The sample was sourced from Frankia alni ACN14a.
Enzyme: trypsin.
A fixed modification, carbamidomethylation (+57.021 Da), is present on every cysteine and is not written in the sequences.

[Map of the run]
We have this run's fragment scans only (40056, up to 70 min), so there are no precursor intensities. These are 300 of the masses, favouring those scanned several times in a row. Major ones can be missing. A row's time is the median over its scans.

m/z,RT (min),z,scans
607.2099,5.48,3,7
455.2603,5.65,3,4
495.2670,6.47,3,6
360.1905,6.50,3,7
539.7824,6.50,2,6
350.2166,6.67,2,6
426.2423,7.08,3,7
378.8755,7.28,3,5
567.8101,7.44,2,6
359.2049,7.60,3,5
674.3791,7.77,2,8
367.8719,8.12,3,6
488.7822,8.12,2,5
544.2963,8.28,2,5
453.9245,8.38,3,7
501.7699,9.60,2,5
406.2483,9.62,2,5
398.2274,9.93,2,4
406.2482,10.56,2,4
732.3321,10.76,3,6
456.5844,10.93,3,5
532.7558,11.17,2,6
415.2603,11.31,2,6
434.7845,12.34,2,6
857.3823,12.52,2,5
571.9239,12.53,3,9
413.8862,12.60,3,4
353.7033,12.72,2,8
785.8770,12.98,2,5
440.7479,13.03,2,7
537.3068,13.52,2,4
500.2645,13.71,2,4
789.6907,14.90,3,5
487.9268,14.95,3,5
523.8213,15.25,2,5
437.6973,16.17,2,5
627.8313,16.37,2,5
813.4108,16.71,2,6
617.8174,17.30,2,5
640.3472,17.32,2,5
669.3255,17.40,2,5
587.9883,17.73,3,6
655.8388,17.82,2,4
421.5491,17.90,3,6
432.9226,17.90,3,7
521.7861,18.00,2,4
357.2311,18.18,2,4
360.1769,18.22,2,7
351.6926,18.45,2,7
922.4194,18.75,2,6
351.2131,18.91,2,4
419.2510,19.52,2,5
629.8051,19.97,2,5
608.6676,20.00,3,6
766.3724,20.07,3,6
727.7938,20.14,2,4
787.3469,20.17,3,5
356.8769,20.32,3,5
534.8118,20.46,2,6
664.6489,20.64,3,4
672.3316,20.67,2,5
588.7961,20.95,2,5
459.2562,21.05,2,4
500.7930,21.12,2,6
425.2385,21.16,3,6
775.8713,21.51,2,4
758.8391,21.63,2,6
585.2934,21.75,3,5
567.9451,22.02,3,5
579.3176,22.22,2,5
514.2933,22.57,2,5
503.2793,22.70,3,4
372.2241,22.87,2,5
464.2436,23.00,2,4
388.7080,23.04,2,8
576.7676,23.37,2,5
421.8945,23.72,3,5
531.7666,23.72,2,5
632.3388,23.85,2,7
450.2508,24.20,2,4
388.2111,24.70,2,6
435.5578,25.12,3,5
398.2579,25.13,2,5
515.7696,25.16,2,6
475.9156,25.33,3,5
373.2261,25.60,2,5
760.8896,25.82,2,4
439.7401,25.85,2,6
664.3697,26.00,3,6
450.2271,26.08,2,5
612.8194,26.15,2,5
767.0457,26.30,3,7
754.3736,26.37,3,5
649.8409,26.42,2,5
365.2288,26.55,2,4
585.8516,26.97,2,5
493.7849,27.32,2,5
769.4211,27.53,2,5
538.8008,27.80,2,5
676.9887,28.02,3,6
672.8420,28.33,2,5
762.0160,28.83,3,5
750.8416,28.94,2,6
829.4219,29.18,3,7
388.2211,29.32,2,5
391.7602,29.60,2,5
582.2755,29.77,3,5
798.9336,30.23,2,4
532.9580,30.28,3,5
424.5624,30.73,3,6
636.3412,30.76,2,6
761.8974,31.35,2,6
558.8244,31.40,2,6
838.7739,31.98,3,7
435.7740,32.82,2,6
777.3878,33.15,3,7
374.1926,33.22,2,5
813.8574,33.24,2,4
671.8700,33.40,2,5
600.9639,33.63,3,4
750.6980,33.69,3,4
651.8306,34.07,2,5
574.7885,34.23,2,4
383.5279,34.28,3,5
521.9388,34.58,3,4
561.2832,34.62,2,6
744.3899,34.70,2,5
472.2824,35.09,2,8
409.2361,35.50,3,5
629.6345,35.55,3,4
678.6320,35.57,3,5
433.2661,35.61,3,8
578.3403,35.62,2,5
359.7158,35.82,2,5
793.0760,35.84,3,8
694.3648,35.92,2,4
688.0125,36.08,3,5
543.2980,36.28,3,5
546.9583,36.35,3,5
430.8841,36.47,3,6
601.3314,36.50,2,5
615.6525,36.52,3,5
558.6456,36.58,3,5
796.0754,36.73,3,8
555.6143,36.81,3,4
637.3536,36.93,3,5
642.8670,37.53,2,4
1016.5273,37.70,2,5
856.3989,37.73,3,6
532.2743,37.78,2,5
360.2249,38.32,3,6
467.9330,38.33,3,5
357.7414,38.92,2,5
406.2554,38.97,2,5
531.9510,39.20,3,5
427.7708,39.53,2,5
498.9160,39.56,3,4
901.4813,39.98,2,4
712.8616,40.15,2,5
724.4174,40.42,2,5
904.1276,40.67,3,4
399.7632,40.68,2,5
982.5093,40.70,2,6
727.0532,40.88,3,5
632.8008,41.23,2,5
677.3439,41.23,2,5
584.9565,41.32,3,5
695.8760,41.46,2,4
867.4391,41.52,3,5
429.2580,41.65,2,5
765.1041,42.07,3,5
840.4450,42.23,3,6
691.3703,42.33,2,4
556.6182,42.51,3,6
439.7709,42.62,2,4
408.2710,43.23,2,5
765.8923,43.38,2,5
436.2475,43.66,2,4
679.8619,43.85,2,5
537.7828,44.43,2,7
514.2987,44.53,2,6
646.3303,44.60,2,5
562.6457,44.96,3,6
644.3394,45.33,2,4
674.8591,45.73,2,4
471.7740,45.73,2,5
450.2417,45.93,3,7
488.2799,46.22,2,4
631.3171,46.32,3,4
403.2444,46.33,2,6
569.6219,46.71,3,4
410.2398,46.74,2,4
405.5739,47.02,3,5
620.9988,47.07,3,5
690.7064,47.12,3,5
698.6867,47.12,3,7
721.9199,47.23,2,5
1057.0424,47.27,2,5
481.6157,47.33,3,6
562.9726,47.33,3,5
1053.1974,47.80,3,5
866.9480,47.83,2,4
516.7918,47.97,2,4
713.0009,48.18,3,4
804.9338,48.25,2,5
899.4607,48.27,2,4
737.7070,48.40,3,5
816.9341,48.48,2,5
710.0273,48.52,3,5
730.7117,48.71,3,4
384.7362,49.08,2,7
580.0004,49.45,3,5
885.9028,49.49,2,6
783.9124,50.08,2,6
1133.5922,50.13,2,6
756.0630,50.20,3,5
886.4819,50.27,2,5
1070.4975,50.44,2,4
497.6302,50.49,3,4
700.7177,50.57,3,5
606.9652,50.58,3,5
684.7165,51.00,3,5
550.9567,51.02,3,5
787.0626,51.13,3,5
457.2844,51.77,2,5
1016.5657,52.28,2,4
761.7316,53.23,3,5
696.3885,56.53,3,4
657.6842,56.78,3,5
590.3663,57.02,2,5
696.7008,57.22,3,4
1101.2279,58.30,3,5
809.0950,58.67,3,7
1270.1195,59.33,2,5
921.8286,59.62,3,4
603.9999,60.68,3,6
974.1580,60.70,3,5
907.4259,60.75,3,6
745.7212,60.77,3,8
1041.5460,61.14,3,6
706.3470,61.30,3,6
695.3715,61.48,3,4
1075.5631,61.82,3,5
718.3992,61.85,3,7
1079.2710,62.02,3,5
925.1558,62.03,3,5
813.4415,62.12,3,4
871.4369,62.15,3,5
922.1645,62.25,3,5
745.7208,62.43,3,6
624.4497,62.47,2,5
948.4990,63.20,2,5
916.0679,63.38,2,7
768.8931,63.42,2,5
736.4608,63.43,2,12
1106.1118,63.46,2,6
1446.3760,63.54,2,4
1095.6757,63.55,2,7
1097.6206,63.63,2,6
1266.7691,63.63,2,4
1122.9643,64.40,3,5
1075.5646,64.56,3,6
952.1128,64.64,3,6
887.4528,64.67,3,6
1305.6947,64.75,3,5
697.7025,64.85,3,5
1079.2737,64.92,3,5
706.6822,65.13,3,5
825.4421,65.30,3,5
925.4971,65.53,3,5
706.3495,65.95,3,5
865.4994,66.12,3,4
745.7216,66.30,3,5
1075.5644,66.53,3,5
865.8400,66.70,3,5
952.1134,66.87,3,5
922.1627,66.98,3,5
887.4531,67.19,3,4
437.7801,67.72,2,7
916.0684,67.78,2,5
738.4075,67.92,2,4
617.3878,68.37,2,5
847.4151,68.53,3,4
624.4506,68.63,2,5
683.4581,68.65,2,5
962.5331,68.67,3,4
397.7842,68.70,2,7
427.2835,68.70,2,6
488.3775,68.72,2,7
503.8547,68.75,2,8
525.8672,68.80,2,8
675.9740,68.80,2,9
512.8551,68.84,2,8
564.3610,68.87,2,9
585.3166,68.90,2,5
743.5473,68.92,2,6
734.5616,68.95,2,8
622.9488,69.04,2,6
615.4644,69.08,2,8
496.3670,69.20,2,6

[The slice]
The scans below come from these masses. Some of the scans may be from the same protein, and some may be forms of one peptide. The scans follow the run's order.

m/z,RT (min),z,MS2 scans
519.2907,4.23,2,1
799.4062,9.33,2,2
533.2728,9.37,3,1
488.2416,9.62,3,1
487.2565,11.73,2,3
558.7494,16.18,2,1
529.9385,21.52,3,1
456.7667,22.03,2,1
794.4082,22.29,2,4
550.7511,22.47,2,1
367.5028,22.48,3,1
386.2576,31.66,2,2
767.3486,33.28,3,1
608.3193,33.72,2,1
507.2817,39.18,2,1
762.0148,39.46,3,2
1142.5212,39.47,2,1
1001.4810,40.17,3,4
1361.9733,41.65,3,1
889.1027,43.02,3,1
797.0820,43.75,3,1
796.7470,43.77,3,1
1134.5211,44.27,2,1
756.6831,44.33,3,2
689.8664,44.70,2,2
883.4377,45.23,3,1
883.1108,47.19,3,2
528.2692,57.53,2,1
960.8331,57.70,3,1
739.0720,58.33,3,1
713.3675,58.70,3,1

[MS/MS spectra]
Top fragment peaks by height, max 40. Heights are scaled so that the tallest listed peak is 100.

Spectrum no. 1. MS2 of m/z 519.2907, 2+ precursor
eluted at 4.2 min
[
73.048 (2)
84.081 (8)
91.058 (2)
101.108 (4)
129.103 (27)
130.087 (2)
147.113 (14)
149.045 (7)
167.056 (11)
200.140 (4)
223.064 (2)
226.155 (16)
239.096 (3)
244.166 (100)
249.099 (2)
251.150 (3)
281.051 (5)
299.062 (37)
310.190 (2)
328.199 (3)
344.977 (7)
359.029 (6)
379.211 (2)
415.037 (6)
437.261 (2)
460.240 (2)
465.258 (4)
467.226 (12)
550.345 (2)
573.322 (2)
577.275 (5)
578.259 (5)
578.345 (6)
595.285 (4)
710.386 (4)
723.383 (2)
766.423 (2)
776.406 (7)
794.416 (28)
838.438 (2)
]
Putative IDs:
1. AKQHLTDPK, confident, 99%
From: Catalase (katA, Q0RKZ4)
Marked peaks: 147.113 = y1; 244.166 = y2; 460.240 = y4; 573.322 = y5; 710.386 = y6; 838.438 = y7; 200.140 = b2; 328.199 = b3; 465.258 = b4; 578.345 = b5; 794.416 = b7; 129.103 = y1-18; 130.087 = y1-17; 226.155 = y2-18; 310.190 = b3-18; 776.406 = b7-18; 437.261 = a4; 550.345 = a5; 766.423 = a7; 251.150 = internal HL; 379.211 = internal QHL; 467.226 = internal HLTD; 84.081 = immonium K-17; 101.108 = immonium K

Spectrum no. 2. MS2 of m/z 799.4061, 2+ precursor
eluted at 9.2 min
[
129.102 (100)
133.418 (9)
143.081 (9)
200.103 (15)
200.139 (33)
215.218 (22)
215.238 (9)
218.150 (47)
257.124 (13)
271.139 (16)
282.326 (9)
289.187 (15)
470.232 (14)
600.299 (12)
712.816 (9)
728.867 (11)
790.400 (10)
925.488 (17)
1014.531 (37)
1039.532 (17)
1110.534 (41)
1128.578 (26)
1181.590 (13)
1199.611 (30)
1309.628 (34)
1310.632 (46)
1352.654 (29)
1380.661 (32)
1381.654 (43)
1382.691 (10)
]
Putative IDs:
1. AAQQANPARSDAQAKA, confident, 99%
From: Catalase (katA, Q0RKZ4)
Marked peaks: 218.150 = y2; 289.187 = y3; 1014.531 = y10; 1128.578 = y11; 1199.611 = y12; 143.081 = b2; 271.139 = b3; 470.232 = b5; 1110.534 = b11; 1309.628 = b13; 1380.661 = b14; 200.139 = y2-18; 1181.590 = y12-18; 1310.632 = y13-17; 790.400 = p-18^2+; 200.103 = internal AQ; 257.124 = internal QQ; 1381.654 = b14 13C

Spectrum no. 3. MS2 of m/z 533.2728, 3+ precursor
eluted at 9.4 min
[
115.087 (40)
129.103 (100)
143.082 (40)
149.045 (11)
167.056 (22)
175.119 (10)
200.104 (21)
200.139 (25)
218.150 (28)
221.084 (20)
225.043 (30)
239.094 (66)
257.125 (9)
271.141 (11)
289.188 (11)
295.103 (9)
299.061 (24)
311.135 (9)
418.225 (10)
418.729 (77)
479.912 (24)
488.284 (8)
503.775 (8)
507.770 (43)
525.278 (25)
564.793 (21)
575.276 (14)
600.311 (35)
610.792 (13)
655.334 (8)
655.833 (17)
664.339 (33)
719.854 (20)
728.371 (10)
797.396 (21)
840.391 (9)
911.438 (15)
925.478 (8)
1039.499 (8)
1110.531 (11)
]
Same neutral mass as scan 2, in a different charge state and at about the same time. Recurring here: scan 2's b2, b3, b11, y2 and y3.
Putative IDs:
1. AAQQANPARSDAQAKA, confident, 99%
From: Catalase (katA, Q0RKZ4)
Marked peaks: 218.150 = y2; 289.188 = y3; 488.284 = y5; 507.770 = y10^2+; 564.793 = y11^2+; 600.311 = y12^2+; 664.339 = y13^2+; 728.371 = y14^2+; 143.082 = b2; 271.141 = b3; 1110.531 = b11; 200.139 = y2-18; 655.334 = y13-18^2+; 655.833 = y13-17^2+; 719.854 = y14-17^2+; 115.087 = a2

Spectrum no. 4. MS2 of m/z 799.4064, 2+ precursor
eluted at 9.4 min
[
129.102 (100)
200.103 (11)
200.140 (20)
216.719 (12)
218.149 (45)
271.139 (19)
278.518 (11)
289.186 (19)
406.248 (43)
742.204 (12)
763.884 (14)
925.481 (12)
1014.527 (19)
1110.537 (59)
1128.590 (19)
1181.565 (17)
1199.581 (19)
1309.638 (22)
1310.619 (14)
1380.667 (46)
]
The same precursor as scan 2 and at about the same time. The peaks in common include that scan's b3, b11, b13, b14, y2, y3, y10 and y11.
Putative IDs:
1. AAQQANPARSDAQAKA, confident, 99%
From: Catalase (katA, Q0RKZ4)
Marked peaks: 218.149 = y2; 289.186 = y3; 1014.527 = y10; 1128.590 = y11; 763.884 = y15^2+; 271.139 = b3; 1110.537 = b11; 1181.565 = b12; 1309.638 = b13; 1380.667 = b14; 200.140 = y2-18; 1310.619 = y13-17; 200.103 = internal AQ

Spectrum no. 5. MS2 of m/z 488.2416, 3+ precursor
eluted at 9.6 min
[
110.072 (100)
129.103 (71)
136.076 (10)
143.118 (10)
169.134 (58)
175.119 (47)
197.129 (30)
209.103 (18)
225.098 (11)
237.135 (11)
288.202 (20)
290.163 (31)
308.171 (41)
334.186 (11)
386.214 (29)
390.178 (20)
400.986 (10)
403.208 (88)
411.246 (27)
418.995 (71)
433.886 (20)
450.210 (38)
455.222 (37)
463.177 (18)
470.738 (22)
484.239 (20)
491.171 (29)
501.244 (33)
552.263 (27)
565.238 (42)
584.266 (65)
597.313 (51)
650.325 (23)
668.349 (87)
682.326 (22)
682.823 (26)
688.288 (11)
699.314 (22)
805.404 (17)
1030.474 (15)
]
Putative IDs:
1. VPVHSYSKDGAM[Oxidation]R, confident, 99%
From: Catalase (katA, Q0RKZ4)
Marked peaks: 175.119 = y1; 450.210 = y4; 565.238 = y5; 1030.474 = y9; 584.266 = y10^2+; 682.326 = y12^2+; 455.222 = y12^3+; 197.129 = b2; 386.214 = y4-64; 501.244 = y5-64; 552.263 = y10-64^2+; 650.325 = y12-64^2+; 169.134 = a2; 334.186 = internal PVH; 110.072 = immonium H; 136.076 = immonium Y; 682.823 = y12^2+ 13C

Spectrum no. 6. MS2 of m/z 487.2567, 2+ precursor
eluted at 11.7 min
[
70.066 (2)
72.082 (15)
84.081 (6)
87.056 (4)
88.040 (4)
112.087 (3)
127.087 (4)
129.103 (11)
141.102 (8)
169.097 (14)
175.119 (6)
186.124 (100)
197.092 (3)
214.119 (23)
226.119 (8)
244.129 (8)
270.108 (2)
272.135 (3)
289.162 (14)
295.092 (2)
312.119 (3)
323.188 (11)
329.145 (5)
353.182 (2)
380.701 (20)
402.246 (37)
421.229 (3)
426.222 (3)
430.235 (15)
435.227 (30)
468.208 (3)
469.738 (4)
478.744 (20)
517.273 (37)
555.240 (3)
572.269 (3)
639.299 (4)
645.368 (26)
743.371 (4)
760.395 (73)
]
Putative IDs:
1. NVDKDLGGR, confident, 99%
From: Catalase (katA, Q0RKZ4)
Marked peaks: 175.119 = y1; 289.162 = y3; 402.246 = y4; 517.273 = y5; 645.368 = y6; 323.188 = y6^2+; 760.395 = y7; 380.701 = y7^2+; 430.235 = y8^2+; 214.119 = b2; 329.145 = b3; 572.269 = b5; 272.135 = y3-17; 743.371 = y7-17; 421.229 = y8-18^2+; 197.092 = b2-17; 312.119 = b3-17; 555.240 = b5-17; 87.056 = a1; 186.124 = a2; 478.744 = p-17^2+; 244.129 = internal DK; 72.082 = immonium V; 84.081 = immonium K-17; 88.040 = immonium D; 112.087 = immonium R-17

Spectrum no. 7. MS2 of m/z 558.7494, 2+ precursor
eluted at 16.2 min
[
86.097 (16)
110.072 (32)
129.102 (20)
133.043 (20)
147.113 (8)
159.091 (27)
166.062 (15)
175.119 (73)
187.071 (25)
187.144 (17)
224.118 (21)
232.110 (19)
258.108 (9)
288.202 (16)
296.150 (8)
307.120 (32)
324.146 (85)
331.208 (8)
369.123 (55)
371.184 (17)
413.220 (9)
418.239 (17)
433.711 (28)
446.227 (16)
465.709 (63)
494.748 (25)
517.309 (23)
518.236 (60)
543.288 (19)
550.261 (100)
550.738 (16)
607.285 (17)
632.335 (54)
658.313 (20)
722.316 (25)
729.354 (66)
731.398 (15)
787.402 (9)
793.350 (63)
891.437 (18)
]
Putative IDs:
1. WHADGEM[Oxidation]VR, confident, 99%
From: Catalase (katA, Q0RKZ4)
Marked peaks: 175.119 = y1; 550.261 = y4; 607.285 = y5; 722.316 = y6; 793.350 = y7; 465.709 = y8^2+; 324.146 = b2; 543.288 = y5-64; 658.313 = y6-64; 729.354 = y7-64; 433.711 = y8-64^2+; 296.150 = a2; 187.071 = internal AD; 110.072 = immonium H; 159.091 = immonium W

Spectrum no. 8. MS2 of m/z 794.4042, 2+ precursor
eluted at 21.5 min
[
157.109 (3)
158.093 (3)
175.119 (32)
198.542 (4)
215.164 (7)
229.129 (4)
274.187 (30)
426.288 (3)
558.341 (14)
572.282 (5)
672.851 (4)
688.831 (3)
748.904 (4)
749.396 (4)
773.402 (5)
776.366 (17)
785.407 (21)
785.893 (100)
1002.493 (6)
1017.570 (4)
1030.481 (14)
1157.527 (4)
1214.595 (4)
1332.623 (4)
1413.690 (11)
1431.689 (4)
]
Putative IDs:
1. RVAVCGGSGGELAGAAR, confident, 99%
From: GTP cyclohydrolase 1 type 2 homolog (FRAAL2219, Q0RNL8)
Marked peaks: 175.119 = y1; 558.341 = y6; 1002.493 = y12; 1332.623 = y15; 1431.689 = y16; 426.288 = b4; 1030.481 = b11; 572.282 = b12^2+; 1214.595 = b13; 1413.690 = b16; 157.109 = y1-18; 158.093 = y1-17; 229.129 = y2-17; 785.407 = p-18^2+; 785.893 = p-17^2+

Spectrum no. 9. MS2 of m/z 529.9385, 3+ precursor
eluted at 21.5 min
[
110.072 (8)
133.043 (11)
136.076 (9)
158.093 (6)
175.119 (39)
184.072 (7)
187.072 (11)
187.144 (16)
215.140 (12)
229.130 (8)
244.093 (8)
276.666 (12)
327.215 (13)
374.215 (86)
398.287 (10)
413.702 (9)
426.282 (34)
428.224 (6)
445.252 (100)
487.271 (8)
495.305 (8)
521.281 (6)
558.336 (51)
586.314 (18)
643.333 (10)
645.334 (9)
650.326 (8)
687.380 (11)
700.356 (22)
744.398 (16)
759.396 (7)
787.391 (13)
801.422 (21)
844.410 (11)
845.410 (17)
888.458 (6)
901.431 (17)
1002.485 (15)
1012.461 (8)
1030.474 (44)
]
Same neutral mass as scan 8, in a different charge state and at about the same time. Shared peaks include scan 8's b4, b11, y1 and y6.
Putative IDs:
1. RVAVCGGSGGELAGAAR, confident, 99%
From: GTP cyclohydrolase 1 type 2 homolog (FRAAL2219, Q0RNL8)
Marked peaks: 175.119 = y1; 374.215 = y4; 445.252 = y5; 558.336 = y6; 687.380 = y7; 744.398 = y8; 801.422 = y9; 888.458 = y10; 327.215 = b3; 426.282 = b4; 586.314 = b5; 643.333 = b6; 700.356 = b7; 787.391 = b8; 844.410 = b9; 901.431 = b10; 1030.474 = b11; 158.093 = y1-17; 229.130 = y2-17; 428.224 = y5-17; 413.702 = b9-18^2+; 1012.461 = b11-18; 398.287 = a4; 759.396 = a8; 1002.485 = a11; 187.072 = internal GE; 244.093 = internal GGE; 133.043 = immonium C(cam)

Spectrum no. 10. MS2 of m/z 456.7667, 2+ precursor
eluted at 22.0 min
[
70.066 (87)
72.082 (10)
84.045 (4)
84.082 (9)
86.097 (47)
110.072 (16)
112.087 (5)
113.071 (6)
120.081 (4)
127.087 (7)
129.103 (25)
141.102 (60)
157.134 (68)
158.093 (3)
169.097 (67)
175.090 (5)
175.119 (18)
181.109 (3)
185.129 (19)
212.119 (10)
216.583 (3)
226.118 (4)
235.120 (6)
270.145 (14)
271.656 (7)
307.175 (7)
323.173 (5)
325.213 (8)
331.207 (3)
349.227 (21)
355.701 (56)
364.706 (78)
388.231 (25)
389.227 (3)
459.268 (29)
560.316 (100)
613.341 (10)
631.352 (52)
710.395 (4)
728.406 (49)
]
Putative IDs:
1. ALPATAGGVR, confident, 99%
From: GTP cyclohydrolase 1 type 2 homolog (FRAAL2219, Q0RNL8)
Marked peaks: 175.119 = y1; 331.207 = y3; 388.231 = y4; 459.268 = y5; 560.316 = y6; 631.352 = y7; 728.406 = y8; 364.706 = y8^2+; 185.129 = b2; 158.093 = y1-17; 271.656 = y6-18^2+; 613.341 = y7-18; 307.175 = y7-18^2+; 710.395 = y8-18; 355.701 = y8-18^2+; 157.134 = a2; 141.102 = internal PA-28; 169.097 = internal PA; 270.145 = internal PAT; 70.066 = immonium P; 72.082 = immonium V; 86.097 = immonium L/I; 112.087 = immonium R-17

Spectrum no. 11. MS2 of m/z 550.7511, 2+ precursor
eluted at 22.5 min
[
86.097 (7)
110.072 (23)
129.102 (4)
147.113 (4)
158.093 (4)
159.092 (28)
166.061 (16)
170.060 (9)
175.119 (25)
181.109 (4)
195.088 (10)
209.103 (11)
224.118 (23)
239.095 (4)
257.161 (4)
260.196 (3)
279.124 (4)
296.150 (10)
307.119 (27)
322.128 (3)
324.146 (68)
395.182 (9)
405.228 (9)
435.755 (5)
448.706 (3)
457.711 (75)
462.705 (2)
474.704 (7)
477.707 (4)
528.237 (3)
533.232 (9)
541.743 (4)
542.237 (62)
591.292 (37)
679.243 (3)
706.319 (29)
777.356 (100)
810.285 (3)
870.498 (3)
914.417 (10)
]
Compared with scan 7, the neutral mass is about 16.00 Da lighter. Recurring here: scan 7's b2 and y1. Shifted by that mass, divided by the ion's charge: scan 7's y5 to 591.292, y6 to 706.319, y7 to 777.356, y8^2+ to 457.711.
Putative IDs:
1. WHADGEMVR, confident, 99%
From: Catalase (katA, Q0RKZ4)
Marked peaks: 175.119 = y1; 405.228 = y3; 591.292 = y5; 296.150 = y5^2+; 706.319 = y6; 777.356 = y7; 914.417 = y8; 457.711 = y8^2+; 324.146 = b2; 395.182 = b3; 158.093 = y1-17; 257.161 = y2-17; 448.706 = y8-18^2+; 541.743 = p-18^2+; 542.237 = p-17^2+; 181.109 = internal HA-28; 209.103 = internal HA; 110.072 = immonium H; 159.092 = immonium W

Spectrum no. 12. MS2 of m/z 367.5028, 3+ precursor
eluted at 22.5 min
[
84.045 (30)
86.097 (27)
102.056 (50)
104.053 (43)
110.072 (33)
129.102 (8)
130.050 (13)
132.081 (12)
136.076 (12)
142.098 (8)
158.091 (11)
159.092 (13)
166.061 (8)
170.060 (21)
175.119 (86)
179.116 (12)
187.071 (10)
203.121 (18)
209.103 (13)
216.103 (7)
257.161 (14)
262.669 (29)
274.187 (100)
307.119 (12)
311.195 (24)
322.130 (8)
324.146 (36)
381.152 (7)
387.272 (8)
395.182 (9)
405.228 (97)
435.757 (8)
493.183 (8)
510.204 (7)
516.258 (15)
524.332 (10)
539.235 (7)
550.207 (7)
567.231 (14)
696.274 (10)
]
The same neutral mass as scan 11, in a different charge state and at about the same time. Shared peaks include scan 11's b2, b3, y1 and y3.
Putative IDs:
1. WHADGEMVR, confident, 99%
From: Catalase (katA, Q0RKZ4)
Marked peaks: 175.119 = y1; 274.187 = y2; 405.228 = y3; 203.121 = y3^2+; 324.146 = b2; 395.182 = b3; 510.204 = b4; 567.231 = b5; 696.274 = b6; 158.091 = y1-17; 257.161 = y2-17; 516.258 = y4-18; 539.235 = a5; 187.071 = internal AD; 209.103 = internal HA; 381.152 = internal HADG; 84.045 = immonium E-18; 102.056 = immonium E; 104.053 = immonium M; 110.072 = immonium H; 159.092 = immonium W

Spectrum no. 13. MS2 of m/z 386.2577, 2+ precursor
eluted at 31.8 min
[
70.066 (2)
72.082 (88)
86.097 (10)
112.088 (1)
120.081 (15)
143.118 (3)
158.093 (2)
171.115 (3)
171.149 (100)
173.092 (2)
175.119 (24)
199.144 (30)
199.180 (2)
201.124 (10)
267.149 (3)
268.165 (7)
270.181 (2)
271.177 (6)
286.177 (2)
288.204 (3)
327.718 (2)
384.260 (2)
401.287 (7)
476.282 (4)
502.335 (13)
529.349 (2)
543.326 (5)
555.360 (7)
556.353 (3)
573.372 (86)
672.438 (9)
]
Putative IDs:
1. VVATLIR, confident, 99%
From: GTP cyclohydrolase 1 type 2 homolog (FRAAL2219, Q0RNL8)
Marked peaks: 175.119 = y1; 288.204 = y2; 401.287 = y3; 502.335 = y4; 573.372 = y5; 672.438 = y6; 199.144 = b2; 270.181 = b3; 158.093 = y1-17; 271.177 = y2-17; 384.260 = y3-17; 555.360 = y5-18; 327.718 = y6-18^2+; 171.149 = a2; 173.092 = internal AT; 268.165 = internal ATL-18; 286.177 = internal ATL; 72.082 = immonium V; 86.097 = immonium L/I; 112.088 = immonium R-17

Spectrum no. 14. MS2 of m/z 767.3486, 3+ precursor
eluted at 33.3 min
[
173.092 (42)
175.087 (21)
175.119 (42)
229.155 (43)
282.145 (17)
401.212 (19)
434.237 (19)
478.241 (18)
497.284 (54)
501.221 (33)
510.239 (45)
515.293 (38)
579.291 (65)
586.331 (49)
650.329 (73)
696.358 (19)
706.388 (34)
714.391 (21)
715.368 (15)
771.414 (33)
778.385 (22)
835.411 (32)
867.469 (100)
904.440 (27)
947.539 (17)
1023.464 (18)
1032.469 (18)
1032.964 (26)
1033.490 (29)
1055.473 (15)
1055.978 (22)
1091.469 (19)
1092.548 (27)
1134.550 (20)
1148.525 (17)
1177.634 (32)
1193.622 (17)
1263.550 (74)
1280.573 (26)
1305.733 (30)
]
Putative IDs:
1. TAYTLRPDDDDW[Oxidation]GQAGTM[Oxidation]VR, probable, 90%
From: Catalase (katA, Q0RKZ4)
Marked peaks: 175.119 = y1; 579.291 = y5; 650.329 = y6; 778.385 = y7; 835.411 = y8; 173.092 = b2; 706.388 = b6; 1033.490 = b9; 1148.525 = b10; 1263.550 = b11; 515.293 = y5-64; 586.331 = y6-64; 714.391 = y7-64; 771.414 = y8-64; 510.239 = y9-18^2+; 1055.473 = y18-18^2+; 1055.978 = y18-18^2+ 13C

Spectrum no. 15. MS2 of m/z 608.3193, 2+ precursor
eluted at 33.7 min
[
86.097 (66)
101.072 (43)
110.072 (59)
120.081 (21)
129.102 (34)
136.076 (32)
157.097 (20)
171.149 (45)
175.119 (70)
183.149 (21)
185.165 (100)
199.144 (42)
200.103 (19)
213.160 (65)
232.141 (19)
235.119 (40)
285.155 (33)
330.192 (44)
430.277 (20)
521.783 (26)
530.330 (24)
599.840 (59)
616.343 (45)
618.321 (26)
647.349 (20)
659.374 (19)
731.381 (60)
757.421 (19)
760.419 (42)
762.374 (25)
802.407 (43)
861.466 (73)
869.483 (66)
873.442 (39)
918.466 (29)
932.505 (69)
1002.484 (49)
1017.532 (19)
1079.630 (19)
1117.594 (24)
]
Putative IDs:
1. AAGADVLVTADGR, probable, 90%
From: GTP cyclohydrolase 1 type 2 homolog (FRAAL2219, Q0RNL8)
Marked peaks: 175.119 = y1; 232.141 = y2; 618.321 = y6; 200.103 = b3; 86.097 = immonium L/I
Looks chimeric with: VGQATTELLER, 2+, precursor 608.83. Ions: 157.097 = b2; 285.155 = b3; 530.330 = y4; 659.374 = y5; 760.419 = y6; 861.466 = y7; 932.505 = y8; 1117.594 = y10

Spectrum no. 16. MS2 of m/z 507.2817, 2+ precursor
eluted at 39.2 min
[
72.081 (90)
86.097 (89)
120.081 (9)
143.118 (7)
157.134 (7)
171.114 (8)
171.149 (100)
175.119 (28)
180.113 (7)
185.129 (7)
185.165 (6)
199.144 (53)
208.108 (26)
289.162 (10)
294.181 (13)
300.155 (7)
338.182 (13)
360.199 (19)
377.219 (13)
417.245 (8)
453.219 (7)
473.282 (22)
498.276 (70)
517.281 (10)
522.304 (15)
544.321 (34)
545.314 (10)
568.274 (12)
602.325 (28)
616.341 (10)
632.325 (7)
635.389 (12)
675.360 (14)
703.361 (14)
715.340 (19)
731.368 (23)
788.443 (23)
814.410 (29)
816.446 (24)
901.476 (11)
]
Putative IDs:
1. QPLMALAGGR, confident, 99%
From: Copper resistance protein (Partial match) (FRAAL4307, Q0RHS4)
Marked peaks: 175.119 = y1; 289.162 = y3; 360.199 = y4; 473.282 = y5; 544.321 = y6; 675.360 = y7; 338.182 = y7^2+; 788.443 = y8; 208.108 = b2-18; 453.219 = b4-17; 498.276 = p-18^2+; 86.097 = immonium L/I

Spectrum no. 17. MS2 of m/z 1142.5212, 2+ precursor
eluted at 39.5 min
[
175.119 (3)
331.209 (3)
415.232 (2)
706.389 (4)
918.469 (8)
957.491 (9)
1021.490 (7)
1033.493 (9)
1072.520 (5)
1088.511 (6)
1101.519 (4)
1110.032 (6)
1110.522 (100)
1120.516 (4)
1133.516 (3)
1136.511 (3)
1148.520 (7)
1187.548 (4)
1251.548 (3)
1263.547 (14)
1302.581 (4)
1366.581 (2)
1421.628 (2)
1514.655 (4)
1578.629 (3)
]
Against scan 14, the neutral mass is about 16.00 Da lighter. Recurring here: scan 14's b6, b9, b10, b11 and y1.
Putative IDs:
1. TAYTLRPDDDDWGQAGTM[Oxidation]VR, probable, 90%
From: Catalase (katA, Q0RKZ4)
Marked peaks: 175.119 = y1; 1021.490 = y9; 1136.511 = y10; 1251.548 = y11; 1366.581 = y12; 1578.629 = y14; 706.389 = b6; 918.469 = b8; 1033.493 = b9; 1148.520 = b10; 1263.547 = b11; 957.491 = y9-64; 1072.520 = y10-64; 1187.548 = y11-64; 1514.655 = y14-64; 1110.522 = p-64^2+; 1133.516 = p-18^2+

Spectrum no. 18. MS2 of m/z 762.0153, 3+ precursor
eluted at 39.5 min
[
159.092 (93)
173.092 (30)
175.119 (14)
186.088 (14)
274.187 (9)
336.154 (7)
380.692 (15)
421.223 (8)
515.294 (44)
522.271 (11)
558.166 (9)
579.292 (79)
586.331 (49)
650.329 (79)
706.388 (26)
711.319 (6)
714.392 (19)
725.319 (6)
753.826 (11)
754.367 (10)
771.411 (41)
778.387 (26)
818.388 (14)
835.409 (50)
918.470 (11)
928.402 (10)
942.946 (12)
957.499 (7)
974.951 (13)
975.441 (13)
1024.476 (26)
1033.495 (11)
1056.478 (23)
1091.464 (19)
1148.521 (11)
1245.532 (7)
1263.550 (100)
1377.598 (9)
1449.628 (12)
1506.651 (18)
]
The same neutral mass as scan 17, at another charge and at about the same time. The peaks in common include that scan's b6, b8, b9, b10, b11 and y1.
Putative IDs:
1. TAYTLRPDDDDWGQAGTM[Oxidation]VR, confident, 99%
From: Catalase (katA, Q0RKZ4)
Marked peaks: 175.119 = y1; 274.187 = y2; 421.223 = y3; 522.271 = y4; 579.292 = y5; 650.329 = y6; 778.387 = y7; 835.409 = y8; 974.951 = y17^2+; 1056.478 = y18^2+; 173.092 = b2; 336.154 = b3; 706.388 = b6; 918.470 = b8; 1033.495 = b9; 1148.521 = b10; 1263.550 = b11; 1449.628 = b12; 725.319 = b12^2+; 1506.651 = b13; 753.826 = b13^2+; 515.294 = y5-64; 586.331 = y6-64; 714.392 = y7-64; 380.692 = y7-18^2+; 771.411 = y8-64; 818.388 = y8-17; 942.946 = y17-64^2+; 1024.476 = y18-64^2+; 1245.532 = b11-18; 186.088 = internal GQ; 558.166 = internal PDDDD; 159.092 = immonium W

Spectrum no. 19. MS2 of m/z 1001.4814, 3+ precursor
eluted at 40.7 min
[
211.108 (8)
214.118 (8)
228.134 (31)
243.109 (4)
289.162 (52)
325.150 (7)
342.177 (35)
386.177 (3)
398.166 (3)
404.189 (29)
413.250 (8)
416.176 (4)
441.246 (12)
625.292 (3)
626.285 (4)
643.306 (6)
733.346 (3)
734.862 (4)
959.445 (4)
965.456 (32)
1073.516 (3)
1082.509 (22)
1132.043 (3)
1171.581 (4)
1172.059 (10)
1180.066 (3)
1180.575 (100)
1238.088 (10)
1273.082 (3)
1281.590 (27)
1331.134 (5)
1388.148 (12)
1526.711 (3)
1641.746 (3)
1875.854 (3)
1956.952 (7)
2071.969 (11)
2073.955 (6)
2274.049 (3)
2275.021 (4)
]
Putative IDs:
1. VQNVSDPVYAPNSYGGPAARPELTDDGGR, probable, 90%
From: Catalase (katA, Q0RKZ4)
Marked peaks: 289.162 = y3; 404.189 = y4; 733.346 = y7; 959.445 = y9; 734.862 = y15^2+; 965.456 = y19^2+; 1082.509 = y21^2+; 1132.043 = y22^2+; 1180.575 = y23^2+; 1238.088 = y24^2+; 1281.590 = y25^2+; 1331.134 = y26^2+; 1388.148 = y27^2+; 228.134 = b2; 342.177 = b3; 441.246 = b4; 643.306 = b6; 386.177 = y4-18; 1172.059 = y23-17^2+; 1273.082 = y25-17^2+; 211.108 = b2-17; 325.150 = b3-17; 625.292 = b6-18; 626.285 = b6-17; 413.250 = a4; 214.118 = internal NV; 243.109 = internal QN; 416.176 = internal NVSD

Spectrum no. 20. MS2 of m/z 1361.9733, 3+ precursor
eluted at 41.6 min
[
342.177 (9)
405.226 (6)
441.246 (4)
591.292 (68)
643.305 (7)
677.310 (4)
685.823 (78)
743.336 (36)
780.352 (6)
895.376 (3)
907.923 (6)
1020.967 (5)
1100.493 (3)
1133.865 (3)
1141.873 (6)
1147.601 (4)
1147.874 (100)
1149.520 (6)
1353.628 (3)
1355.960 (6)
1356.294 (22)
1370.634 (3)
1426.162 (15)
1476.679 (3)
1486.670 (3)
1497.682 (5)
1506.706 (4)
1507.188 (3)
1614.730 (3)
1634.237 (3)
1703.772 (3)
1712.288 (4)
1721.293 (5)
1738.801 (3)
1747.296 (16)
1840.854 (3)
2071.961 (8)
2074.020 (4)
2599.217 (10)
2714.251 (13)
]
Compared with scan 19, this peptide measures about 1081.48 Da heavier. Shared peaks include scan 19's b3, b4 and b6. Moved by the same mass, divided by the ion's charge: that scan's y3 to 1370.634 (y12 here), y23^2+ to 1721.293 (y32^2+ here).
Putative IDs:
1. VQNVSDPVYAPNSYGGPAARPELTDDGGRWHADGEMVR, probable, 90%
From: Catalase (katA, Q0RKZ4)
Marked peaks: 405.226 = y3; 591.292 = y5; 1100.493 = y9; 1370.634 = y12; 685.823 = y12^2+; 743.336 = y13^2+; 907.923 = y16^2+; 1020.967 = y18^2+; 1721.293 = y32^2+; 342.177 = b3; 441.246 = b4; 643.305 = b6; 2599.217 = b25; 2714.251 = b26; 1747.296 = b33^2+; 677.310 = y12-17^2+; 1497.682 = y28-17^2+; 1614.730 = y30-17^2+; 1712.288 = y32-18^2+; 1353.628 = b13-18; 1738.801 = b33-17^2+; 1355.960 = p-18^3+; 1356.294 = p-17^3+

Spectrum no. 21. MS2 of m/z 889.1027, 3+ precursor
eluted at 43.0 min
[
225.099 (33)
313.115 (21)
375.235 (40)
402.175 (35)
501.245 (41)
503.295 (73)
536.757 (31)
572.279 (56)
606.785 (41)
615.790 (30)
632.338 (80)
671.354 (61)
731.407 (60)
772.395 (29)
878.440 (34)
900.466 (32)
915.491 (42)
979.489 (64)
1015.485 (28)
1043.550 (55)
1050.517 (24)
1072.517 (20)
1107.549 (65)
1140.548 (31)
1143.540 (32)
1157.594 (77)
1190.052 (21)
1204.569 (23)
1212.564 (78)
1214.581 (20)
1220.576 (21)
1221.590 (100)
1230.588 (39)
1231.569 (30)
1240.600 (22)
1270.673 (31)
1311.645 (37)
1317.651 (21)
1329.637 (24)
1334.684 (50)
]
Putative IDs:
1. YTHVAVTGADGASVINGATM[Oxidation]VEGATVR as its M+2 isotope, probable, 90%
From: Copper resistance protein (Partial match) (FRAAL4307, Q0RHS4)
Marked peaks: 375.235 = y3; 503.295 = y5; 632.338 = y6; 731.407 = y7; 878.440 = y8; 979.489 = y9; 1050.517 = y10; 1107.549 = y11; 1221.590 = y12; 1334.684 = y13; 402.175 = b3; 501.245 = b4; 572.279 = b5; 671.354 = b6; 772.395 = b7; 900.466 = b9; 1015.485 = b10; 1072.517 = b11; 536.757 = b11^2+; 1143.540 = b12; 1230.588 = b13; 615.790 = b13^2+; 1329.637 = b14; 915.491 = y9-64; 1043.550 = y11-64; 1157.594 = y12-64; 1204.569 = y12-17; 1270.673 = y13-64; 1317.651 = y13-17; 1212.564 = b13-18; 606.785 = b13-18^2+; 1311.645 = b14-18

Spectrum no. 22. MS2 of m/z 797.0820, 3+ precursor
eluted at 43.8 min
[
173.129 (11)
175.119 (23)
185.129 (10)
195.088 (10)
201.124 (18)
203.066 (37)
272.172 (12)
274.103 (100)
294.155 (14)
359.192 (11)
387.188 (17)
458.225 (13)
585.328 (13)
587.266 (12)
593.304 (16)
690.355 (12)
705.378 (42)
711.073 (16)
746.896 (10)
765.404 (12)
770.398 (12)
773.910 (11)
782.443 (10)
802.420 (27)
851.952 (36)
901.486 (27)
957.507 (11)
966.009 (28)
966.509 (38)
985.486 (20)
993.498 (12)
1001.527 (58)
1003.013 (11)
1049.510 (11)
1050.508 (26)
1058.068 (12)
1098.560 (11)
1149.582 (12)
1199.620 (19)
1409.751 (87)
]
Putative IDs:
1. SDALAEVVGHPLTLSQANHSVSR as its M+1 isotope, confident, 99%
From: dTDP-4-dehydrorhamnose 3,5-epimerase (dTDP-4-keto-6-deoxyglucose 3,5-epimerase) (dTDP-L-rhamnose synthetase) (rfbC, Q0RD59)
Marked peaks: 175.119 = y1; 770.398 = y7; 985.486 = y9; 1098.560 = y10; 1199.620 = y11; 1409.751 = y13; 705.378 = y13^2+; 773.910 = y14^2+; 802.420 = y15^2+; 851.952 = y16^2+; 901.486 = y17^2+; 966.009 = y18^2+; 1001.527 = y19^2+; 1058.068 = y20^2+; 203.066 = b2; 274.103 = b3; 387.188 = b4; 458.225 = b5; 587.266 = b6; 359.192 = a4; 173.129 = internal LS-28; 185.129 = internal AL; 195.088 = internal GH; 201.124 = internal LS; 294.155 = internal VGH; 966.509 = y18^2+ 13C

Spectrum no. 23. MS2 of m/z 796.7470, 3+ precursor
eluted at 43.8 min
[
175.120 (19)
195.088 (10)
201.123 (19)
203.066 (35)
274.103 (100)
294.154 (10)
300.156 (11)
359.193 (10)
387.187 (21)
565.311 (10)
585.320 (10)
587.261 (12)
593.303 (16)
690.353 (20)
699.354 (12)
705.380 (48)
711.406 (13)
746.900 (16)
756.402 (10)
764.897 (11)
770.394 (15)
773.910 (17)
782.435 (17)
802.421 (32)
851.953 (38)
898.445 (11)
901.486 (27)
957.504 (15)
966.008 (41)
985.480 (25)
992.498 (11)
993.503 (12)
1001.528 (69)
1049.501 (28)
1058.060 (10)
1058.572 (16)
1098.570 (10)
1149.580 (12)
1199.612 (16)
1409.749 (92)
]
Putative IDs:
1. SDALAEVVGHPLTLSQANHSVSR, confident, 99%
From: dTDP-4-dehydrorhamnose 3,5-epimerase (dTDP-4-keto-6-deoxyglucose 3,5-epimerase) (dTDP-L-rhamnose synthetase) (rfbC, Q0RD59)
Marked peaks: 175.120 = y1; 699.354 = y6; 770.394 = y7; 898.445 = y8; 985.480 = y9; 1098.570 = y10; 1199.612 = y11; 1409.749 = y13; 705.380 = y13^2+; 773.910 = y14^2+; 802.421 = y15^2+; 851.953 = y16^2+; 901.486 = y17^2+; 966.008 = y18^2+; 1001.528 = y19^2+; 1058.060 = y20^2+; 203.066 = b2; 274.103 = b3; 387.187 = b4; 587.261 = b6; 764.897 = y14-18^2+; 957.504 = y18-17^2+; 359.193 = a4; 195.088 = internal GH; 201.123 = internal LS; 294.154 = internal VGH; 300.156 = internal DAL

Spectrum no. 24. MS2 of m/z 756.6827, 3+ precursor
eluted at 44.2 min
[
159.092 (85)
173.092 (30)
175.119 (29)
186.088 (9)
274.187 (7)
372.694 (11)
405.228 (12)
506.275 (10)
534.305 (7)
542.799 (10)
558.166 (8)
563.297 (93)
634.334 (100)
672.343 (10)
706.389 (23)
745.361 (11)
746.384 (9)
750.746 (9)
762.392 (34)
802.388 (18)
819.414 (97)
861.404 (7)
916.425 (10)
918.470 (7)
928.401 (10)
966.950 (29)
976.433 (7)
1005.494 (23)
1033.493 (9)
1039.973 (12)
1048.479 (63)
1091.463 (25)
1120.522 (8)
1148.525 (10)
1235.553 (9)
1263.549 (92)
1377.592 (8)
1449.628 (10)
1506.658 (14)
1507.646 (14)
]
Compared with scan 18, the neutral mass is about 16.00 Da lighter. Shared peaks include that scan's b8, b9, b10, b11, b12, b13, y1 and y2. Moved by the same mass: scan 18's y3 to 405.228, y4 to 506.275, y5 to 563.297, y6 to 634.334, y7 to 762.392.
Putative IDs:
1. TAYTLRPDDDDWGQAGTMVR, confident, 99%
From: Catalase (katA, Q0RKZ4)
Marked peaks: 175.119 = y1; 274.187 = y2; 405.228 = y3; 506.275 = y4; 563.297 = y5; 634.334 = y6; 762.392 = y7; 819.414 = y8; 1005.494 = y9; 1120.522 = y10; 1235.553 = y11; 916.425 = y16^2+; 966.950 = y17^2+; 1048.479 = y18^2+; 173.092 = b2; 706.389 = b6; 918.470 = b8; 1033.493 = b9; 1148.525 = b10; 1263.549 = b11; 1449.628 = b12; 1506.658 = b13; 745.361 = y7-17; 372.694 = y7-18^2+; 802.388 = y8-17; 1039.973 = y18-17^2+; 186.088 = internal GQ; 534.305 = internal YTLR; 558.166 = internal PDDDD; 159.092 = immonium W

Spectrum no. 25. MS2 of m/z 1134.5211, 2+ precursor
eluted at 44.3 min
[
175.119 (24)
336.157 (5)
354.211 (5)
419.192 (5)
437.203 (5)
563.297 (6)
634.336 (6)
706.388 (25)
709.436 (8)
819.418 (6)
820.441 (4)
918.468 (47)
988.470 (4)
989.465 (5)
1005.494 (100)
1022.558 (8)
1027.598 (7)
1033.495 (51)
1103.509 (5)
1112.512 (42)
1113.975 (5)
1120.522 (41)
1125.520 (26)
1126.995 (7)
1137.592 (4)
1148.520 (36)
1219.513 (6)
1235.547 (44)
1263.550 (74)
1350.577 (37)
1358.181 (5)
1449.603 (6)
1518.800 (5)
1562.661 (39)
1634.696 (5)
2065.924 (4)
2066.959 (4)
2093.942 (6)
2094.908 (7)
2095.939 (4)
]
The same neutral mass as scan 24, at another charge and at about the same time. The peaks in common include that scan's b11, y1, y5, y6, y8, y9, y10 and y11.
Putative IDs:
1. TAYTLRPDDDDWGQAGTMVR, confident, 99%
From: Catalase (katA, Q0RKZ4)
Marked peaks: 175.119 = y1; 563.297 = y5; 634.336 = y6; 819.418 = y8; 1005.494 = y9; 1120.522 = y10; 1235.547 = y11; 1350.577 = y12; 1562.661 = y14; 2095.939 = y18; 336.157 = b3; 437.203 = b4; 706.388 = b6; 918.468 = b8; 1033.495 = b9; 1148.520 = b10; 1263.550 = b11; 1634.696 = b14; 2093.942 = b19; 988.470 = y9-17; 419.192 = b4-18; 2065.924 = a19; 1125.520 = p-18^2+; 989.465 = y9-17 13C

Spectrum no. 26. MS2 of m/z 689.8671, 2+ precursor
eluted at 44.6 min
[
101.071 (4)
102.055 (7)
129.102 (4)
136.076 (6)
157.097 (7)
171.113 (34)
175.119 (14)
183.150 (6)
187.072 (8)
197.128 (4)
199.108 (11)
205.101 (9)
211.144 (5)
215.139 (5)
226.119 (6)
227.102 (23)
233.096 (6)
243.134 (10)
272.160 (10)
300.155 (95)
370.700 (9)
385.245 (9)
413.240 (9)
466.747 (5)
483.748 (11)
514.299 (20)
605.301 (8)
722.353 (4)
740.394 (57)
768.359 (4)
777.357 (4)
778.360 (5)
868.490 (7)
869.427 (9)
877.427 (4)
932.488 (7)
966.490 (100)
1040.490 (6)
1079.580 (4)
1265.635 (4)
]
Putative IDs:
1. IGELPEPEPLER, confident, 99%
From: GTP cyclohydrolase 1 type 2 homolog (FRAAL2219, Q0RNL8)
Marked peaks: 175.119 = y1; 514.299 = y4; 740.394 = y6; 370.700 = y6^2+; 966.490 = y8; 483.748 = y8^2+; 1079.580 = y9; 1265.635 = y11; 171.113 = b2; 300.155 = b3; 413.240 = b4; 272.160 = a3; 385.245 = a4; 183.150 = internal LP-28; 187.072 = internal GE; 199.108 = internal PE-28; 211.144 = internal LP; 215.139 = internal EL-28; 227.102 = internal PE; 243.134 = internal EL; 102.055 = immonium E

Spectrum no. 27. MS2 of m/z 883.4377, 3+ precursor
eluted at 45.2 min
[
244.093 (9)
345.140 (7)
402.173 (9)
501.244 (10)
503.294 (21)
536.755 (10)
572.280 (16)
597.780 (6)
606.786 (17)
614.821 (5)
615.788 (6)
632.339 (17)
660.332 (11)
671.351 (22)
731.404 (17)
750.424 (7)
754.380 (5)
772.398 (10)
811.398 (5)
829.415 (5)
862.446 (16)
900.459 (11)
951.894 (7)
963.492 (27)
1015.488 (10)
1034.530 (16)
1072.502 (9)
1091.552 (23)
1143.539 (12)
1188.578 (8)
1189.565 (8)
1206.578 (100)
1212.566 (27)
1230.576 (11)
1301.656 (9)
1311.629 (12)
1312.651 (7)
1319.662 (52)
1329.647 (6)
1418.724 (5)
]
Putative IDs:
1. YTHVAVTGADGASVIN[Deamidated]GATMVEGATVR, confident, 99%
From: Copper resistance protein (Partial match) (FRAAL4307, Q0RHS4)
Marked peaks: 503.294 = y5; 632.339 = y6; 731.404 = y7; 862.446 = y8; 963.492 = y9; 1034.530 = y10; 1091.552 = y11; 1206.578 = y12; 1319.662 = y13; 660.332 = y13^2+; 1418.724 = y14; 402.173 = b3; 501.244 = b4; 572.280 = b5; 671.351 = b6; 772.398 = b7; 829.415 = b8; 900.459 = b9; 1015.488 = b10; 1072.502 = b11; 536.755 = b11^2+; 1143.539 = b12; 1230.576 = b13; 615.788 = b13^2+; 1329.647 = b14; 1188.578 = y12-18; 1189.565 = y12-17; 1301.656 = y13-18; 754.380 = b7-18; 811.398 = b8-18; 1212.566 = b13-18; 606.786 = b13-18^2+; 1311.629 = b14-18; 244.093 = internal GAD; 345.140 = internal TGAD

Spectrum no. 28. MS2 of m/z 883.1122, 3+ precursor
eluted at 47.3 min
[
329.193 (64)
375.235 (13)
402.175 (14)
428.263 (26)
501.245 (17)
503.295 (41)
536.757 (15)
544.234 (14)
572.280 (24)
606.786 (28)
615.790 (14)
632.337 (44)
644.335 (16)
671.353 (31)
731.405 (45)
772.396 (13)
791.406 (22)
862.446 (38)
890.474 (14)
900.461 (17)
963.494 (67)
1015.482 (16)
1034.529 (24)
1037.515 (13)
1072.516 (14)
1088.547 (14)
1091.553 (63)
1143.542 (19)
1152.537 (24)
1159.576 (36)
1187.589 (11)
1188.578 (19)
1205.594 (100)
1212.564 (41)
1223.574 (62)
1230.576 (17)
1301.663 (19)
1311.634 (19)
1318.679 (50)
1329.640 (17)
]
Compared with scan 27, this peptide measures about 0.98 Da lighter. Shared peaks include that scan's b14, y5, y6, y7, y8, y9, y10 and y11. Moved by the same mass: scan 27's y12 to 1205.594, y13 to 1318.679.
Putative IDs:
1. YTHVAVTGADGASVINGATMVEGATVR, confident, 99%
From: Copper resistance protein (Partial match) (FRAAL4307, Q0RHS4)
Marked peaks: 375.235 = y3; 503.295 = y5; 632.337 = y6; 731.405 = y7; 862.446 = y8; 963.494 = y9; 1034.529 = y10; 1091.553 = y11; 1205.594 = y12; 1318.679 = y13; 402.175 = b3; 501.245 = b4; 572.280 = b5; 671.353 = b6; 772.396 = b7; 900.461 = b9; 1015.482 = b10; 1072.516 = b11; 536.757 = b11^2+; 1143.542 = b12; 1230.576 = b13; 615.790 = b13^2+; 1329.640 = b14; 428.263 = y4-18; 1188.578 = y12-17; 1301.663 = y13-17; 1212.564 = b13-18; 606.786 = b13-18^2+; 1311.634 = b14-18
Looks chimeric with: TNDNVADM[Oxidation]VFTDVPGR, 2+, precursor 883.91. Ions: 329.193 = y3; 544.234 = b5; 644.335 = y6; 791.406 = y7; 890.474 = y8; 1037.515 = y9; 1152.537 = y10; 1223.574 = y11

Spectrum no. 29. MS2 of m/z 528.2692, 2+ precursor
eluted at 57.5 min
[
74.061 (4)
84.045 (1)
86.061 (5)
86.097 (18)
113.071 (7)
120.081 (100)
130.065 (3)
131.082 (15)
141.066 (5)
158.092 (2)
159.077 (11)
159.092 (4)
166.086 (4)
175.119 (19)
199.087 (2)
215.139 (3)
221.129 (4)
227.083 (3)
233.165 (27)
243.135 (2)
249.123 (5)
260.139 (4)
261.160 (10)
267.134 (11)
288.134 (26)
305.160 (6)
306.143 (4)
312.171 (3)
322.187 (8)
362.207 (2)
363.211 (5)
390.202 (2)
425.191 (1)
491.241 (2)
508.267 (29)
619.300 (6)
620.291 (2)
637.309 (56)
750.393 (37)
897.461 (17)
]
Putative IDs:
1. GTFLEWFR, confident, 99%
From: dTDP-4-dehydrorhamnose 3,5-epimerase (dTDP-4-keto-6-deoxyglucose 3,5-epimerase) (dTDP-L-rhamnose synthetase) (rfbC, Q0RD59)
Marked peaks: 175.119 = y1; 322.187 = y2; 508.267 = y3; 637.309 = y4; 750.393 = y5; 897.461 = y6; 159.077 = b2; 306.143 = b3; 158.092 = y1-17; 305.160 = y2-17; 491.241 = y3-17; 619.300 = y4-18; 141.066 = b2-18; 288.134 = b3-18; 131.082 = a2; 215.139 = internal LE-28; 221.129 = internal TF-28; 233.165 = internal FL-28; 243.135 = internal LE; 249.123 = internal TF; 261.160 = internal FL; 362.207 = internal TFL; 390.202 = internal FLE; 74.061 = immonium T; 84.045 = immonium E-18; 86.097 = immonium L/I; 120.081 = immonium F; 159.092 = immonium W

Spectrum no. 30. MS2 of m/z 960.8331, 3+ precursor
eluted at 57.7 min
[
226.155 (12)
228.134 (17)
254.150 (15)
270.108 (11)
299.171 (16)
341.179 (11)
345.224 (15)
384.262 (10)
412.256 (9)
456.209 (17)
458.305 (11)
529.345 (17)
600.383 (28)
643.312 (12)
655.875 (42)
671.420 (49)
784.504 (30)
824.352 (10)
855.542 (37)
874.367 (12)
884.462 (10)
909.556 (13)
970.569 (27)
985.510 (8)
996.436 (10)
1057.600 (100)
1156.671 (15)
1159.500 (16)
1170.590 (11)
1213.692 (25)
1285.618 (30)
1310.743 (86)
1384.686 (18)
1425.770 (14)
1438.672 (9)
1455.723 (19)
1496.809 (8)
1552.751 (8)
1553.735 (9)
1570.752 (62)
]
Putative IDs:
1. AGVALYTAHTNADVADPGVSDALAAALGLR, confident, 99%
From: GTP cyclohydrolase 1 type 2 homolog (FRAAL2219, Q0RNL8)
Marked peaks: 345.224 = y3; 458.305 = y4; 529.345 = y5; 600.383 = y6; 671.420 = y7; 784.504 = y8; 855.542 = y9; 970.569 = y10; 1057.600 = y11; 1156.671 = y12; 1213.692 = y13; 1310.743 = y14; 655.875 = y14^2+; 1425.770 = y15; 1496.809 = y16; 228.134 = b3; 299.171 = b4; 412.256 = b5; 884.462 = b9; 985.510 = b10; 1170.590 = b12; 1285.618 = b13; 643.312 = b13^2+; 1384.686 = b14; 1455.723 = b15; 1570.752 = b16; 1552.751 = b16-18; 1553.735 = b16-17; 384.262 = a5; 254.150 = internal PGV; 270.108 = internal DPG; 341.179 = internal PGVS; 456.209 = internal PGVSD

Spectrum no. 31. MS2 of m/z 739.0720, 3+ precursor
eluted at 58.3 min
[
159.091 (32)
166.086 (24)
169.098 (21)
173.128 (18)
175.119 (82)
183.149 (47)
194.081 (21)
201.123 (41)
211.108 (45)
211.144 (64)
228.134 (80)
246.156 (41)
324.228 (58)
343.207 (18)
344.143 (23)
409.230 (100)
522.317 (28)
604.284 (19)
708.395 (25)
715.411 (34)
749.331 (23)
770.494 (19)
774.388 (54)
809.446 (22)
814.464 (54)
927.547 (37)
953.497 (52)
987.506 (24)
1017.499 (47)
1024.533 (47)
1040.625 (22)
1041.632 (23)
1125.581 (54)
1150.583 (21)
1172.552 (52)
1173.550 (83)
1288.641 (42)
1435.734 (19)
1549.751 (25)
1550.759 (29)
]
Putative IDs:
1. VQPLLLNFYTAGSTWLPHR as its M+2 isotope, confident, 99%
From: HD domain-containing protein (FRAAL4334, Q0RHP9)
Marked peaks: 175.119 = y1; 409.230 = y3; 522.317 = y4; 708.395 = y5; 809.446 = y6; 953.497 = y8; 1024.533 = y9; 1125.581 = y10; 1288.641 = y11; 1549.751 = y13; 228.134 = b2; 211.108 = b2-17; 183.149 = internal PL-28; 211.144 = internal PL; 324.228 = internal PLL; 159.091 = immonium W; 1550.759 = y13 13C

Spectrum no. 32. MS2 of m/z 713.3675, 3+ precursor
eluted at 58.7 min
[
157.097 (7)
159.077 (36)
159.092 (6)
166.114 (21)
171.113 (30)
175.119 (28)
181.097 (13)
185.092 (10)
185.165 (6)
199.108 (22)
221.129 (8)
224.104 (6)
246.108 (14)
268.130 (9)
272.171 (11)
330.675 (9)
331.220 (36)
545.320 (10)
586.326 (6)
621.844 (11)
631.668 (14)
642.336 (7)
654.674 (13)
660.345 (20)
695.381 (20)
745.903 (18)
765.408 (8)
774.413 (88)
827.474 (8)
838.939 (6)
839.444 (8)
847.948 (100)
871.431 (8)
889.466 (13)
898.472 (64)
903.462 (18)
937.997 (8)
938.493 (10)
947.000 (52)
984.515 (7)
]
Putative IDs:
1. TGSPTFGTFAAVLLDDVDRR, confident, 99%
From: dTDP-4-dehydrorhamnose 3,5-epimerase (dTDP-4-keto-6-deoxyglucose 3,5-epimerase) (dTDP-L-rhamnose synthetase) (rfbC, Q0RD59)
Marked peaks: 175.119 = y1; 331.220 = y2; 166.114 = y2^2+; 545.320 = y4; 660.345 = y5; 330.675 = y5^2+; 586.326 = y10^2+; 621.844 = y11^2+; 695.381 = y12^2+; 745.903 = y13^2+; 774.413 = y14^2+; 847.948 = y15^2+; 898.472 = y16^2+; 947.000 = y17^2+; 631.668 = y17^3+; 159.077 = b2; 246.108 = b3; 642.336 = y5-18; 871.431 = y7-17; 984.515 = y8-17; 765.408 = y14-18^2+; 838.939 = y15-18^2+; 889.466 = y16-18^2+; 937.997 = y17-18^2+; 938.493 = y17-17^2+; 157.097 = internal SP-28; 171.113 = internal AV; 181.097 = internal PT-18; 185.092 = internal SP; 199.108 = internal PT; 839.444 = y15-18^2+ 13C

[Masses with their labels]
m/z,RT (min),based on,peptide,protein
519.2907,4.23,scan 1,AKQHLTDPK,katA
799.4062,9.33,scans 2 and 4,AAQQANPARSDAQAKA,katA
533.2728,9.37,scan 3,AAQQANPARSDAQAKA,katA
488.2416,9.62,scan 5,VPVHSYSKDGAM[Oxidation]R,katA
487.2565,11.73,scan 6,NVDKDLGGR,katA
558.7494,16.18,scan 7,WHADGEM[Oxidation]VR,katA
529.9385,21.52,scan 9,RVAVCGGSGGELAGAAR,GTP cyclohydrolase 1 type 2 homolog (Q0RNL8)
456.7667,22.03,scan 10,ALPATAGGVR,GTP cyclohydrolase 1 type 2 homolog (Q0RNL8)
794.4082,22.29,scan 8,RVAVCGGSGGELAGAAR,GTP cyclohydrolase 1 type 2 homolog (Q0RNL8)
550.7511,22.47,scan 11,WHADGEMVR,katA
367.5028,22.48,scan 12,WHADGEMVR,katA
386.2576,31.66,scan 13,VVATLIR,GTP cyclohydrolase 1 type 2 homolog (Q0RNL8)
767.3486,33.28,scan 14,TAYTLRPDDDDW[Oxidation]GQAGTM[Oxidation]VR,katA
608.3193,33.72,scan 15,AAGADVLVTADGR,GTP cyclohydrolase 1 type 2 homolog (Q0RNL8)
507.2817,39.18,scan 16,QPLMALAGGR,Copper resistance protein (Partial match) (Q0RHS4)
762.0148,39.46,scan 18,TAYTLRPDDDDWGQAGTM[Oxidation]VR,katA
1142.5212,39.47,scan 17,TAYTLRPDDDDWGQAGTM[Oxidation]VR,katA
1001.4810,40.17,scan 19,VQNVSDPVYAPNSYGGPAARPELTDDGGR,katA
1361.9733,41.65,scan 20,VQNVSDPVYAPNSYGGPAARPELTDDGGRWHADGEMVR,katA
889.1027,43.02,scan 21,YTHVAVTGADGASVINGATM[Oxidation]VEGATVR as its M+2 isotope,Copper resistance protein (Partial match) (Q0RHS4)
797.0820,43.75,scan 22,SDALAEVVGHPLTLSQANHSVSR as its M+1 isotope,rfbC
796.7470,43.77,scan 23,SDALAEVVGHPLTLSQANHSVSR,rfbC
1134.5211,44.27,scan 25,TAYTLRPDDDDWGQAGTMVR,katA
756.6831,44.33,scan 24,TAYTLRPDDDDWGQAGTMVR,katA
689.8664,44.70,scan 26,IGELPEPEPLER,GTP cyclohydrolase 1 type 2 homolog (Q0RNL8)
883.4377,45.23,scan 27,YTHVAVTGADGASVIN[Deamidated]GATMVEGATVR,Copper resistance protein (Partial match) (Q0RHS4)
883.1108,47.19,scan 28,YTHVAVTGADGASVINGATMVEGATVR,Copper resistance protein (Partial match) (Q0RHS4)
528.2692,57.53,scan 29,GTFLEWFR,rfbC
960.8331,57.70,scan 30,AGVALYTAHTNADVADPGVSDALAAALGLR,GTP cyclohydrolase 1 type 2 homolog (Q0RNL8)
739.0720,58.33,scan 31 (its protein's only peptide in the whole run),VQPLLLNFYTAGSTWLPHR as its M+2 isotope,HD domain-containing protein (Q0RHP9) (rests on one peptide)
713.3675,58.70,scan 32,TGSPTFGTFAAVLLDDVDRR,rfbC

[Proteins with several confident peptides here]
- Scans 1, 2, 3, 4, 5, 6, 7, 11, 12, 14, 17, 18, 19, 20, 24 and 25: 8 peptides of Catalase (katA, Q0RKZ4). These scans cover residues 367-437, 474-482 and 489-513 of its 513 residues.
- Scans 8, 9, 10, 13, 15, 26 and 30: 6 peptides of GTP cyclohydrolase 1 type 2 homolog (FRAAL2219, Q0RNL8). These scans cover residues 89-125, 176-187, 195-204 and 215-244 of its 309 residues.
- Scans 16, 21, 27 and 28: 2 peptides of Copper resistance protein (Partial match) (FRAAL4307, Q0RHS4). These scans cover residues 74-110 of its 232 residues.
- Scans 22, 23, 29 and 32: 3 peptides of dTDP-4-dehydrorhamnose 3,5-epimerase (dTDP-4-keto-6-deoxyglucose 3,5-epimerase) (dTDP-L-rhamnose synthetase) (rfbC, Q0RD59). These scans cover residues 24-54 and 90-109 of its 208 residues.